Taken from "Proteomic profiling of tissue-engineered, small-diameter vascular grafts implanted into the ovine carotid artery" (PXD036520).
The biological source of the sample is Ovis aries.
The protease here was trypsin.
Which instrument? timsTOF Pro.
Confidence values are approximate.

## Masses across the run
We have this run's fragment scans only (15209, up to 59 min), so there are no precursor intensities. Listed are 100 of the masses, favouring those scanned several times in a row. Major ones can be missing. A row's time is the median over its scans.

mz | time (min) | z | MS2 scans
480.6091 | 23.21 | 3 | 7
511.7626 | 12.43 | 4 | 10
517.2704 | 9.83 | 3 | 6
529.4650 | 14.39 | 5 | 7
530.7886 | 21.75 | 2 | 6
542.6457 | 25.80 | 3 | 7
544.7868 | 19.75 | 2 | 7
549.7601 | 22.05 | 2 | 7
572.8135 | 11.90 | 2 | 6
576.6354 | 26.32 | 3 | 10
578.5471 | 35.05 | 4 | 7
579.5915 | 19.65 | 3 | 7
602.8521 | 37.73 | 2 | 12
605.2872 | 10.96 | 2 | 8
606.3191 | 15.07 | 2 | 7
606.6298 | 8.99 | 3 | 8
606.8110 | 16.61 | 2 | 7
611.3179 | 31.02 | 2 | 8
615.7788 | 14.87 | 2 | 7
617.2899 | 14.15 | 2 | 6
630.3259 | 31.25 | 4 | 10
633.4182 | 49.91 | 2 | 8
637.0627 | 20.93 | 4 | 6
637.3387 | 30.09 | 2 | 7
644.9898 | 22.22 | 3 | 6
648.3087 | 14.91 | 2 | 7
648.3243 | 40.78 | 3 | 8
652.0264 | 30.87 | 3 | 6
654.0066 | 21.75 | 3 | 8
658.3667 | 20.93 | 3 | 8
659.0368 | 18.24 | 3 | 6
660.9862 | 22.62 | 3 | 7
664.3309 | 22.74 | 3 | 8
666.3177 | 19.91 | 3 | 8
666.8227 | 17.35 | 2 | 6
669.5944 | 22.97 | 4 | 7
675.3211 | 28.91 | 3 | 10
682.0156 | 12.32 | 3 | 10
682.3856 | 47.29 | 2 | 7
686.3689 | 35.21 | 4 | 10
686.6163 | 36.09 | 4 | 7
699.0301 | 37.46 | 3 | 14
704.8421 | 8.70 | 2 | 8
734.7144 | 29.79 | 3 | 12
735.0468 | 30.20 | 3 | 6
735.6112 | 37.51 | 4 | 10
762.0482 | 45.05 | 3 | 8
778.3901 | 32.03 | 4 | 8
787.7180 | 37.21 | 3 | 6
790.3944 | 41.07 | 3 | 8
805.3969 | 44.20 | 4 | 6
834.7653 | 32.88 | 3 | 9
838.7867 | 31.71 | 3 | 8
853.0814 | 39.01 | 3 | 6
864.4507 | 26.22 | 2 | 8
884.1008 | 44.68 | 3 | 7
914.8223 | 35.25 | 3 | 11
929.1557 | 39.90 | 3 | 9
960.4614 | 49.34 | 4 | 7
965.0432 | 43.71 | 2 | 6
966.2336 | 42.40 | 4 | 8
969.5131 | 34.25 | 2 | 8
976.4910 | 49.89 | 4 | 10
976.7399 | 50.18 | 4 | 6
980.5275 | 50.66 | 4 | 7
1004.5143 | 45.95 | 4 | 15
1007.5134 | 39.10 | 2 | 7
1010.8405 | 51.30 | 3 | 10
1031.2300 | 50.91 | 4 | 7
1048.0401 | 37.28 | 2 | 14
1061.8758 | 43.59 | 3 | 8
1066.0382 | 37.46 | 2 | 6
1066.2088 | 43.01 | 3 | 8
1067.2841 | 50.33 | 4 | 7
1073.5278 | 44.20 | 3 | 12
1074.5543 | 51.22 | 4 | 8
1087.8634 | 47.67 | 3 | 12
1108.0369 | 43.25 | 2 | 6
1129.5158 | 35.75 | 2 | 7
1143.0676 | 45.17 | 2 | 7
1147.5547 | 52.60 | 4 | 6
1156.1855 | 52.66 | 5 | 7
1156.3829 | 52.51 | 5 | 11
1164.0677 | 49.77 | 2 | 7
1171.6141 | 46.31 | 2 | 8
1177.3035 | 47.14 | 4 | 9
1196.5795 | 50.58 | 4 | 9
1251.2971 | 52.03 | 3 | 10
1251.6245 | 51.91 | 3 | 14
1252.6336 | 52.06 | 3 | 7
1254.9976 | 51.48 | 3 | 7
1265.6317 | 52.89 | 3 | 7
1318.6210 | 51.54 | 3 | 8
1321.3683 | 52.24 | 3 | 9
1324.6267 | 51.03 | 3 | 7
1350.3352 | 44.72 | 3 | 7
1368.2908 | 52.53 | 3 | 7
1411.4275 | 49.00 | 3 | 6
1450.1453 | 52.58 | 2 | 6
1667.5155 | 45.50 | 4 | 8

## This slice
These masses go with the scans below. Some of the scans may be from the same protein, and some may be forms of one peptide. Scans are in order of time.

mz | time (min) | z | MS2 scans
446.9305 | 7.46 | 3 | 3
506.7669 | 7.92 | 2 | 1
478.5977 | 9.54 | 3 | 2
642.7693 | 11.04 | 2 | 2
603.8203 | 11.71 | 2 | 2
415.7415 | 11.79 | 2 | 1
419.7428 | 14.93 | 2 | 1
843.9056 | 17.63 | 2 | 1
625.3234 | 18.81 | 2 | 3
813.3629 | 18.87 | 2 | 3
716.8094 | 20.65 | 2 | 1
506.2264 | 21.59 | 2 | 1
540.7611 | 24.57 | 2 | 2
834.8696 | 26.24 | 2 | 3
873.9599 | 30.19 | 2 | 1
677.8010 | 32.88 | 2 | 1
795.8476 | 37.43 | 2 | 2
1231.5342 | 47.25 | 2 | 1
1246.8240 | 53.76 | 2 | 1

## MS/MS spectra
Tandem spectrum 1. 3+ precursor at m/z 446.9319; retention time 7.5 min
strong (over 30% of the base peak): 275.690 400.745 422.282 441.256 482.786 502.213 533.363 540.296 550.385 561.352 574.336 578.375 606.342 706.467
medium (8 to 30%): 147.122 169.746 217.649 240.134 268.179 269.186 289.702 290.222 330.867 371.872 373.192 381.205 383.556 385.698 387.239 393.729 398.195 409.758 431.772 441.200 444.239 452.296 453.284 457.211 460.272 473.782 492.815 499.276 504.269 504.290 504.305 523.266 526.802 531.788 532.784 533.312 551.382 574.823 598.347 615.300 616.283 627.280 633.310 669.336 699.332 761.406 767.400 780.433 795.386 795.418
Putative peptide: KRPPVKEEDLK
Confidence in the match: 98%
Ion assignments:
268.179	b2-NH3
381.205	y6 2+
441.256	parent-NH3 3+
473.782	b8-H2O 2+
482.786	b8 2+
502.213	internal-KEED
504.269	y4
531.788	b9-NH3 2+
540.296	b9 2+
550.385	a5
561.352	b5-NH3
578.375	b5
615.300	y5-H2O
616.283	y5-NH3
633.310	y5
706.467	b6
761.406	y6

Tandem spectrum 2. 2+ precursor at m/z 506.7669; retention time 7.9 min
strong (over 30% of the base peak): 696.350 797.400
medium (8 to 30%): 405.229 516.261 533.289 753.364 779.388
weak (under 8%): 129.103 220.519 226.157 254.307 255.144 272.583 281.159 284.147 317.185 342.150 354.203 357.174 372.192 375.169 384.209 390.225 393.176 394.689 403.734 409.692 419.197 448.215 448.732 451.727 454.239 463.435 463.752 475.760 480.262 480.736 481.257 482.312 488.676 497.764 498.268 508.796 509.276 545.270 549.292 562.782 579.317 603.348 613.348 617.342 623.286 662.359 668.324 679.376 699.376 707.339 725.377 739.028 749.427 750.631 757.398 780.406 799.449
Putative peptide: SKTYQVMR
Confidence in the match: 95%
Ion assignments:
317.185	b3
375.169	internal-TYQ-H2O
393.176	internal-TYQ
405.229	y3
497.764	parent-H2O 2+
516.261	y4-NH3
533.289	y4
696.350	y5
779.388	y6-H2O
797.400	y6

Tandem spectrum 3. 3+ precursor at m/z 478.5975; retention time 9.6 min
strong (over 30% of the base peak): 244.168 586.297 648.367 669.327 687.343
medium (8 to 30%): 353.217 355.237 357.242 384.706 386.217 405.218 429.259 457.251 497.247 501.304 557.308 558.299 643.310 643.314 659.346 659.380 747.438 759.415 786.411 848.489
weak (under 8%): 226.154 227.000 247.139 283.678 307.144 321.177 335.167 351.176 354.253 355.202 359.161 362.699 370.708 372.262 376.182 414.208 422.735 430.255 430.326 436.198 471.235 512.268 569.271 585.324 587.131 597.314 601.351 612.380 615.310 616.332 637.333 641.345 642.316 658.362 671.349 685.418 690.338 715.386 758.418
Putative peptide: ARTGAETVFEKPK
Confidence in the match: 99%
Ion assignments:
226.154	y2-H2O
244.168	y2
335.167	b7-H2O 2+
354.253	y3-H2O
355.237	y3-NH3
372.262	y3
384.706	b8-H2O 2+
386.217	b4
429.259	a5
457.251	b5
501.304	y4
558.299	a6
569.271	b6-NH3
586.297	b6
648.367	y5
659.346	a7
669.327	b7-H2O
687.343	b7
747.438	y6
758.418	a8
786.411	b8
848.489	y7

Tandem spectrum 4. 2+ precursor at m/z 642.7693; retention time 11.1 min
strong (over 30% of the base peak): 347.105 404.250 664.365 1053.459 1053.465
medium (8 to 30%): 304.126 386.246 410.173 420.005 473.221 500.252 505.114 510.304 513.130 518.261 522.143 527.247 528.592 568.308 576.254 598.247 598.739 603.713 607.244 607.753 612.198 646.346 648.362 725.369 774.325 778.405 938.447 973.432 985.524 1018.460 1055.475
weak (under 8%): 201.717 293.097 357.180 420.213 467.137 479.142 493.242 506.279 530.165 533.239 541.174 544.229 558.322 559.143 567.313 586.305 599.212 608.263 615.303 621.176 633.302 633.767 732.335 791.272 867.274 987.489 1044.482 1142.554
Putative peptide: AC[Carbamidomethyl]DC[Carbamidomethyl]NPYGTVK
Confidence in the match: 99%
Ion assignments:
347.105	b3
386.246	y4-H2O
404.250	y4
518.261	internal-PYGTV
527.247	y9 2+
567.313	y5
598.247	y10-H2O 2+
598.739	y10-NH3 2+
607.244	y10 2+
621.176	b5
633.767	parent-H2O 2+
646.346	y6-H2O
664.365	y6
778.405	y7
938.447	y8
1053.465	y9

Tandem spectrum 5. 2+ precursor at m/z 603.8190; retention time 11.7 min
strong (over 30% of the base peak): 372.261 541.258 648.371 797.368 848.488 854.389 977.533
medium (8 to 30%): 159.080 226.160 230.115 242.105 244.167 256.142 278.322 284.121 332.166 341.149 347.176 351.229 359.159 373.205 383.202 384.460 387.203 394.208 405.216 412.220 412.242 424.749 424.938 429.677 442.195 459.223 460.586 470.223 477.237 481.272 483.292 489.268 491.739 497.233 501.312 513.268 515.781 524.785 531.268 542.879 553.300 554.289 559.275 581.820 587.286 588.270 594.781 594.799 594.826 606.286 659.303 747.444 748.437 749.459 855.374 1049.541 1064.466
Against scan 3, this peptide measures about 227.15 Da lighter. Recurring here: scan 3's y2, y3, y4, y5, y6 and y7. Shifted by that mass: that scan's b6 to 359.159 (b4 here), b8 to 559.275 (b6 here).
Putative peptide: TGAETVFEKPK
Confidence in the match: 99%
Ion assignments:
230.115	b3
244.167	y2
341.149	b4-H2O
359.159	b4
372.261	y3
387.203	internal-FEK-H2O
405.216	internal-FEK
424.749	y7 2+
442.195	b5-H2O
477.237	internal-ETVF
483.292	y4-H2O
489.268	y8 2+
501.312	y4
515.781	y9-H2O 2+
524.785	y9 2+
541.258	b6-H2O
553.300	y10 2+
559.275	b6
594.826	parent-H2O 2+
648.371	y5
747.444	y6
848.488	y7
977.533	y8

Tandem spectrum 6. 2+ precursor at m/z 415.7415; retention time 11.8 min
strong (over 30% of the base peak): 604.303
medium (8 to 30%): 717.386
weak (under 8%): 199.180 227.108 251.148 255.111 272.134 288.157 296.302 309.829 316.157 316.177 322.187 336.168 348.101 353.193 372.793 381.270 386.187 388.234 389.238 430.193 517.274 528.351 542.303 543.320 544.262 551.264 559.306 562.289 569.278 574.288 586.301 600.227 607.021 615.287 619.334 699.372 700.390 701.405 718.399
Putative peptide: LLSEVNR
Confidence in the match: 98%
Ion assignments:
199.180	a2
272.134	y2-NH3
388.234	y3
430.193	internal-SEVN
517.274	y4
586.301	y5-H2O
604.303	y5
699.372	y6-H2O
717.386	y6

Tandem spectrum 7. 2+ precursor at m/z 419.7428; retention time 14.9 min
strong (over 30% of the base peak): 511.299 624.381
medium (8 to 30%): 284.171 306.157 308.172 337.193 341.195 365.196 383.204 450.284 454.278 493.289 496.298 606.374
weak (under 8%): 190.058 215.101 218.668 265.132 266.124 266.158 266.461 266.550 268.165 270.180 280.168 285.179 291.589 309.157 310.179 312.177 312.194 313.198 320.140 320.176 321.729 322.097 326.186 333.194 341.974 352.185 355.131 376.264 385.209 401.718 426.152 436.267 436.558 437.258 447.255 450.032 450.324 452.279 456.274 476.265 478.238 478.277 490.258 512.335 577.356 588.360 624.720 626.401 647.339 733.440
Putative peptide: DVLGLGHK
Confidence in the match: 99%
Ion assignments:
215.101	b2
270.180	internal-VLG
284.171	y2
308.172	internal-LGH
310.179	b3-H2O
341.195	y3
365.196	internal-GLGH
385.209	b4
436.267	y4-H2O
437.258	y4-NH3
454.278	y4
511.299	y5
624.381	y6

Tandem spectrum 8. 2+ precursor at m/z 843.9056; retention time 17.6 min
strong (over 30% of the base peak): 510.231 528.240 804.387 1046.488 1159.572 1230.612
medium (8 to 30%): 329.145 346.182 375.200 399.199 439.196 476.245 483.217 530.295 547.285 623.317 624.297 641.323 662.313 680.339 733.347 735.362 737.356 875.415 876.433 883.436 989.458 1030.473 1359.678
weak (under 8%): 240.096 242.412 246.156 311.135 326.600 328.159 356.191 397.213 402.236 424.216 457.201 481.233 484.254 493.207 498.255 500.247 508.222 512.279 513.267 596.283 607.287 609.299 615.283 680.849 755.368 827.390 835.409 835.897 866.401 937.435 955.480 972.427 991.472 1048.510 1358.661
Putative peptide: EAQQALGNAAADATEAR
Confidence in the match: 99%
Ion assignments:
246.156	y2
311.135	b3-H2O
328.159	internal-AQQ
329.145	b3
356.191	internal-ALGN
375.200	y3
399.199	internal-AQQA
439.196	b4-H2O
457.201	b4
476.245	y4
500.247	a5
510.231	b5-H2O
528.240	b5
547.285	y5
607.287	y13-NH3 2+
623.317	b6-H2O
624.297	b6-NH3
641.323	b6
662.313	y6
680.339	b7-H2O
733.347	y7
735.362	y15-NH3 2+
804.387	y8
835.409	parent-NH3 2+
866.401	b9-NH3
875.415	y9
883.436	b9
937.435	b10-NH3
972.427	y10-NH3
989.458	y10
1046.488	y11
1159.572	y12
1230.612	y13
1358.661	y14

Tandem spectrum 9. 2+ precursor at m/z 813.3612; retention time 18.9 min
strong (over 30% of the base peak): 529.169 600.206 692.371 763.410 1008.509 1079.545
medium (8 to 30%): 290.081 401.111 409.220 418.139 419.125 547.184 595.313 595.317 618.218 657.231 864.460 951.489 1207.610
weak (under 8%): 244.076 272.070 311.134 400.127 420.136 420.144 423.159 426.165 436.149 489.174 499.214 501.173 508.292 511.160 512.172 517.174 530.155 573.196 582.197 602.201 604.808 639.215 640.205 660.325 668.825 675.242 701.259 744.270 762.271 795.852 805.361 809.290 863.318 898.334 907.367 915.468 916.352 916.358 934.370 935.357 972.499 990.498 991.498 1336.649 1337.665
Putative peptide: EC[Carbamidomethyl]EQAGSTAPSVFSR
Confidence in the match: 99%
Ion assignments:
272.070	b2-H2O
290.081	b2
400.127	internal-C[Carbamidomethyl]EQ-H2O
401.111	b3-H2O
409.220	y3
418.139	internal-C[Carbamidomethyl]EQ
419.125	b3
489.174	internal-C[Carbamidomethyl]EQA
508.292	y4
529.169	b4-H2O
530.155	b4-NH3
547.184	b4
595.317	y5
600.206	b5-H2O
618.218	b5
657.231	b6-H2O
660.325	y13-NH3 2+
668.825	y13 2+
675.242	b6
692.371	y6
744.270	b7-H2O
762.271	b7
763.410	y7
863.318	b8
864.460	y8
916.352	b9-H2O
934.370	b9
951.489	y9
990.498	y10-H2O
991.498	y10-NH3
1008.509	y10
1079.545	y11
1207.610	y12
1336.649	y13

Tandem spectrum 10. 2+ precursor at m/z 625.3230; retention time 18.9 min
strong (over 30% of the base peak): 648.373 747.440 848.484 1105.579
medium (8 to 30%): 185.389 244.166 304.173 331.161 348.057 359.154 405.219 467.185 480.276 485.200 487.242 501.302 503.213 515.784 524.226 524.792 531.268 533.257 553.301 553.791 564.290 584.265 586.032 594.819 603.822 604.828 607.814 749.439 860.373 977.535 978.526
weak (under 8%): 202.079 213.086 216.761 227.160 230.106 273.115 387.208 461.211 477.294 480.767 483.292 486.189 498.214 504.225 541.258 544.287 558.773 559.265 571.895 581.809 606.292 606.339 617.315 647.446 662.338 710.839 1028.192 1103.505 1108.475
Against scan 5, the neutral mass is about 43.01 Da heavier. The peaks in common include scan 5's y2, y4, y5, y6, y7, y8, y9 2+ and y10 2+. Moved by the same mass: that scan's b3 to 273.115.
Putative peptide: [Carbamyl]-TGAETVFEKPK
Confidence in the match: 85%
Ion assignments:
202.079	b2
244.166	y2
273.115	b3
359.154	internal-GAET
483.292	y4-H2O
485.200	b5-H2O
501.302	y4
503.213	b5
515.784	y9-H2O 2+
524.792	y9 2+
544.287	y10-H2O 2+
553.301	y10 2+
584.265	b6-H2O
648.373	y5
747.440	y6
848.484	y7
860.373	b8-H2O
977.535	y8
1105.579	y10

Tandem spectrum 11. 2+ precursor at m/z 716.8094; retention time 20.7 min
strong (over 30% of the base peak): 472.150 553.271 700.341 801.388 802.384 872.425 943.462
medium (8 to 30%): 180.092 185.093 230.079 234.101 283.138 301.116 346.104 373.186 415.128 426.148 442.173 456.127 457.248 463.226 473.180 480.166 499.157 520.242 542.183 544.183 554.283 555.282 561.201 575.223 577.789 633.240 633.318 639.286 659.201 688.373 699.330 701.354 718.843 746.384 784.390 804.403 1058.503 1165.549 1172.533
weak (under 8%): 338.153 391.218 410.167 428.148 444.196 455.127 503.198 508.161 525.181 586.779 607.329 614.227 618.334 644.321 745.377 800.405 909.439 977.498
Putative peptide: EMNDAATFYTNR
Confidence in the match: 99%
Ion assignments:
230.079	internal-ND
301.116	internal-NDA
373.186	y3-NH3
463.226	y8-H2O 2+
472.150	b4-H2O
553.271	y4
561.201	b5
614.227	b6-H2O
700.341	y5
801.388	y6
872.425	y7
943.462	y8
1172.533	y10

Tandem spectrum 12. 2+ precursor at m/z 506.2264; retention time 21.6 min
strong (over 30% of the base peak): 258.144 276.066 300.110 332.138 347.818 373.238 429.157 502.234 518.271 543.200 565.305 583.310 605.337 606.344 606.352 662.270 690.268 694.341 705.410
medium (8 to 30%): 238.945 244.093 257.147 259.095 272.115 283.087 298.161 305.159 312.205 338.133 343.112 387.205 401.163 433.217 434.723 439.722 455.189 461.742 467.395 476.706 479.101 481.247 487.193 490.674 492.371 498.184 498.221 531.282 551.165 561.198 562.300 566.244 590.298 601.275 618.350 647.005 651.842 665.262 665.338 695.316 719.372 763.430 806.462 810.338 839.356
Putative peptide: C[Pyro-carbamidomethyl]RENFFR
Confidence in the match: 90%
Ion assignments:
272.115	a2
283.087	b2-NH3
300.110	b2
305.159	y2-NH3
401.163	a3
429.157	b3
434.723	y6 2+
543.200	b4
583.310	y4
662.270	a5
690.268	b5
694.341	y5-H2O
695.316	y5-NH3

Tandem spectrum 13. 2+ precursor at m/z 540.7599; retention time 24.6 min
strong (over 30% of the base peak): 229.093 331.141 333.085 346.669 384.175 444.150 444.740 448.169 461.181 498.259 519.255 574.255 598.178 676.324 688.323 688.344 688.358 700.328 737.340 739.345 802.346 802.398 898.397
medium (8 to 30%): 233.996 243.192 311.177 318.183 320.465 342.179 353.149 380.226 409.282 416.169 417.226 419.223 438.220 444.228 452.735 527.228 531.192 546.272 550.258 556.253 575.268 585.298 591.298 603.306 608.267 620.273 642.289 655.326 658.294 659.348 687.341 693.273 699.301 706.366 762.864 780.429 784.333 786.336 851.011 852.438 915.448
Putative peptide: NNLKDC[Carbamidomethyl]GLF
Confidence in the match: 99%
Ion assignments:
229.093	b2
318.183	y3-H2O
342.179	b3
585.298	b5
739.345	y6
784.333	b7-H2O
802.346	b7
852.438	y7
898.397	b8-NH3
915.448	b8

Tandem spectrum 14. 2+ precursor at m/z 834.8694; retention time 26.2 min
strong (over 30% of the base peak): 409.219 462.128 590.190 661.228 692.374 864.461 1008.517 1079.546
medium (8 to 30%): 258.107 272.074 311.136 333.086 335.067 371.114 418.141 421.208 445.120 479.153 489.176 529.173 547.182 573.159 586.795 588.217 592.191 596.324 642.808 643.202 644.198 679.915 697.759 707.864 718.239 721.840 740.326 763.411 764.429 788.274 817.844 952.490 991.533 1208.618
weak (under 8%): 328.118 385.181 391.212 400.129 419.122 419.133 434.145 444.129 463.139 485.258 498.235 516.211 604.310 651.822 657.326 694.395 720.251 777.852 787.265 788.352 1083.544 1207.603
Compared with scan 9, the neutral mass is about 43.02 Da heavier. The peaks in common include that scan's y3, y6, y7, y8, y10, y11 and y12. Shifted by that mass: scan 9's b4 to 590.190, b5 to 661.228.
Putative peptide: [Carbamyl]-EC[Carbamidomethyl]EQAGSTAPSVFSR
Confidence in the match: 90%
Ion assignments:
258.107	internal-EQ
333.086	b2
391.212	y3-H2O
400.129	internal-C[Carbamidomethyl]EQ-H2O
409.219	y3
418.141	internal-C[Carbamidomethyl]EQ
421.208	internal-SVFS
462.128	b3
489.176	internal-C[Carbamidomethyl]EQA
573.159	b4-NH3
590.190	b4
604.310	y12 2+
643.202	b5-H2O
644.198	b5-NH3
661.228	b5
692.374	y6
718.239	b6
740.326	y14-NH3 2+
763.411	y7
787.265	b7-H2O
864.461	y8
1008.517	y10
1079.546	y11
1207.603	y12

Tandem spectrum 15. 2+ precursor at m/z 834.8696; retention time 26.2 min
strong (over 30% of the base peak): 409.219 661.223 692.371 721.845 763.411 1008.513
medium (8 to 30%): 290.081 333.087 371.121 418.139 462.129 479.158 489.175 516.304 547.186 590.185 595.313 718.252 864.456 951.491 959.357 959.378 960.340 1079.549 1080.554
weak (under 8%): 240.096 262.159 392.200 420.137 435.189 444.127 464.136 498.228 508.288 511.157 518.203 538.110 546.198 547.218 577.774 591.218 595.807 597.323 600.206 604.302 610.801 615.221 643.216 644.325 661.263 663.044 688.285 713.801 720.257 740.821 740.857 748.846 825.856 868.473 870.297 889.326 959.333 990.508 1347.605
Same precursor as scan 14 and at about the same time. Recurring here: that scan's b6, y3, y6, y7, y8, y10, y11 and y12 2+.
Putative peptide: [Carbamyl]-EC[Carbamidomethyl]EQAGSTAPSVFSR
Confidence in the match: 90%
Ion assignments:
290.081	internal-C[Carbamidomethyl]E
333.087	b2
409.219	y3
418.139	internal-C[Carbamidomethyl]EQ
462.129	b3
489.175	internal-C[Carbamidomethyl]EQA
508.288	y4
590.185	b4
595.313	y5
604.302	y12 2+
643.216	b5-H2O
661.223	b5
692.371	y6
718.252	b6
748.846	y14 2+
763.411	y7
825.856	parent-H2O 2+
864.456	y8
951.491	y9
959.357	b9-H2O
960.340	b9-NH3
990.508	y10-H2O
1008.513	y10
1079.549	y11
1080.554	y11 isotope

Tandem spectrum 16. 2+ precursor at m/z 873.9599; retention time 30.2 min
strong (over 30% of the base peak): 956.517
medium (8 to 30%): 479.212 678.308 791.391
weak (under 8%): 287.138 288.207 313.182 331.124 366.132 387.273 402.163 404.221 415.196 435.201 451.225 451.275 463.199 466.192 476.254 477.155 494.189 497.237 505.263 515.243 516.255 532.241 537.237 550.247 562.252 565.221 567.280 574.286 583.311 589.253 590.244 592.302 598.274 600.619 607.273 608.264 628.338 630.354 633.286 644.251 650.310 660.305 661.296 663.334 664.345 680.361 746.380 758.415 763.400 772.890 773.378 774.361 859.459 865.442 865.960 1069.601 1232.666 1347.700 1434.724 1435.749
Putative peptide: IAQSDYIPTQQDVLR
Confidence in the match: 99%
Ion assignments:
288.207	y2
313.182	b3
331.124	internal-QSD
366.132	internal-SDY
387.273	y3
402.163	internal-AQSD
479.212	internal-SDYI
494.189	internal-QSDY
497.237	b5-H2O
515.243	b5
630.354	y5
650.310	a6
660.305	b6-H2O
678.308	b6
758.415	y6
763.400	a7
772.890	y13-H2O 2+
773.378	b7-H2O
774.361	b7-NH3
791.391	b7
859.459	y7
865.442	parent-NH3 2+
956.517	y8
1069.601	y9
1232.666	y10
1347.700	y11
1434.724	y12

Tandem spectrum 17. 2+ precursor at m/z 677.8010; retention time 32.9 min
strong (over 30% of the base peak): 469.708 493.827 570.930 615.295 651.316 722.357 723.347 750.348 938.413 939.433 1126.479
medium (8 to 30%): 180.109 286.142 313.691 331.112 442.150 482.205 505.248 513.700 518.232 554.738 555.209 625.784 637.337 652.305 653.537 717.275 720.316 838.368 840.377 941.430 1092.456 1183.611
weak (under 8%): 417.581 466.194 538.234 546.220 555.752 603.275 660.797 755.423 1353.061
Putative peptide: DLGMTDAFEEAR
Confidence in the match: 99%
Ion assignments:
286.142	b3
469.708	y8 2+
518.232	b5
554.738	y10-H2O 2+
651.316	y5
722.357	y6
938.413	y8
1126.479	y10

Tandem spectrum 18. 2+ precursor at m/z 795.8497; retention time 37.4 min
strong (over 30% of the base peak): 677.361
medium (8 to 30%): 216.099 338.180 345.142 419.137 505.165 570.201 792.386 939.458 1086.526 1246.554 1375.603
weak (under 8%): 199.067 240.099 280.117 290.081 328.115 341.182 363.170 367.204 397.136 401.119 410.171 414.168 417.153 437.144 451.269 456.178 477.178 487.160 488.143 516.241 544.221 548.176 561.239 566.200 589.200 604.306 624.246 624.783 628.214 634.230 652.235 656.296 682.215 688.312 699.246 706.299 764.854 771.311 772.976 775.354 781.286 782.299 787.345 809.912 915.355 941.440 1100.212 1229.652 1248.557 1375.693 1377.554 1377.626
Putative peptide: SQEC[Carbamidomethyl]FFDPELYR
Confidence in the match: 99%
Ion assignments:
199.067	b2-NH3
216.099	b2
290.081	internal-EC[Carbamidomethyl]
328.115	b3-NH3
338.180	y2
345.142	b3
410.171	internal-FFD
451.269	y3
477.178	a4
487.160	b4-H2O
488.143	b4-NH3
505.165	b4
570.201	internal-C[Carbamidomethyl]FFD
624.246	a5
634.230	b5-H2O
652.235	b5
677.361	y5
688.312	y10 2+
775.354	y6-NH3
781.286	b6-H2O
787.345	parent-NH3 2+
792.386	y6
939.458	y7
1086.526	y8
1246.554	y9
1375.603	y10

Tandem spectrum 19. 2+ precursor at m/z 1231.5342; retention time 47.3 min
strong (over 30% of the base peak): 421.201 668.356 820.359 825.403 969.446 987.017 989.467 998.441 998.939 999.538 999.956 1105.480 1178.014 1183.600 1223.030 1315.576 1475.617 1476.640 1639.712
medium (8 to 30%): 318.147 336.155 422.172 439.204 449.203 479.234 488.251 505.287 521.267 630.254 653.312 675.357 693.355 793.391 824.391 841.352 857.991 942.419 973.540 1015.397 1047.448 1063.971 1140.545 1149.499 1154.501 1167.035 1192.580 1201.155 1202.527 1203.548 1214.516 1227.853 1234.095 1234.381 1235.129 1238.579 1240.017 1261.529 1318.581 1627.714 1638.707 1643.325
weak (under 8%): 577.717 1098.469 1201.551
Putative peptide: FSTMPFLYC[Carbamidomethyl]NPGDIC[Carbamidomethyl]YYASR
Confidence in the match: 90%
Ion assignments:
318.147	b3-H2O
336.155	b3
479.234	y4-NH3
824.391	b7
969.446	b8-H2O
998.441	y16 2+
998.939	y16 2+ isotope
1047.448	y8
1063.971	y17 2+
1105.480	y18-H2O 2+
1149.499	y19-NH3 2+
1201.551	y10
1223.030	parent-NH3 2+
1261.529	b10
1315.576	y11
1475.617	y12

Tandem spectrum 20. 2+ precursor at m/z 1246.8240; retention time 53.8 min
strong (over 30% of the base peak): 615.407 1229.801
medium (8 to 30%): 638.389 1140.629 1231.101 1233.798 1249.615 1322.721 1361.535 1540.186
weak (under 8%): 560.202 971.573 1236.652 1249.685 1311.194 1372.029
Putative peptide: no reliable match

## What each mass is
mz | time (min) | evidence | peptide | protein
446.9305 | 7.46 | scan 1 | KRPPVKEEDLK | MUSTN1
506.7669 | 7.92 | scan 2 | SKTYQVMR | MUSTN1
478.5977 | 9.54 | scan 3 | ARTGAETVFEKPK | MUSTN1
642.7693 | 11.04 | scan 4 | AC[Carbamidomethyl]DC[Carbamidomethyl]NPYGTVK | LAMC1
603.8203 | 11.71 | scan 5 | TGAETVFEKPK | MUSTN1
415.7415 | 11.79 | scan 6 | LLSEVNR | Uncharacterized protein (A0AC11BBG3)
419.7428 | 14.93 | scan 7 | DVLGLGHK | PGD
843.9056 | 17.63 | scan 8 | EAQQALGNAAADATEAR | LAMC1
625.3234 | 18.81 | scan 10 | [Carbamyl]-TGAETVFEKPK | MUSTN1
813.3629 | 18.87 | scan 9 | EC[Carbamidomethyl]EQAGSTAPSVFSR | MUSTN1
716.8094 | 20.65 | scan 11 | EMNDAATFYTNR | CAP2
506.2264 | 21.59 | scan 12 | C[Pyro-carbamidomethyl]RENFFR | LAMC1
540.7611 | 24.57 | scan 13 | NNLKDC[Carbamidomethyl]GLF | GNAI2
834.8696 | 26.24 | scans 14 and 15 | [Carbamyl]-EC[Carbamidomethyl]EQAGSTAPSVFSR | MUSTN1
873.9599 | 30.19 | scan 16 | IAQSDYIPTQQDVLR | GNAI2
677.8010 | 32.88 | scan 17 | DLGMTDAFEEAR | Uncharacterized protein (A0AC11BBG3)
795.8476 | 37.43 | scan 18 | SQEC[Carbamidomethyl]FFDPELYR | LAMC1
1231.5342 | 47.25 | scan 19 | FSTMPFLYC[Carbamidomethyl]NPGDIC[Carbamidomethyl]YYASR | Collagen IV NC1 domain-containing protein (A0A836D045)
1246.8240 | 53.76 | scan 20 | unknown | -

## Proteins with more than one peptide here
- Scans 1, 2, 3, 5, 9, 10, 14 and 15: 5 peptides of Musculoskeletal, embryonic nuclear protein 1 (MUSTN1, A0AC11CIZ8). These scans cover residues 14-24 and 38-73 of its 82 residues.
- Scans 4, 8, 12 and 18: 4 peptides of Laminin subunit gamma 1 (LAMC1, A0AC11AXI8). These scans cover residues 347-358, 381-387, 882-892 and 1406-1422 of its 1608 residues.
- Scans 6 and 17: 2 peptides of Uncharacterized protein (LOC114109616, A0AC11BBG3). These scans cover residues 76-82 and 289-300 of its 378 residues.
- Scans 13 and 16: 2 peptides of G protein subunit alpha i2 (GNAI2, A0AC11BRM8). These scans cover residues 244-258 and 428-436 of its 436 residues.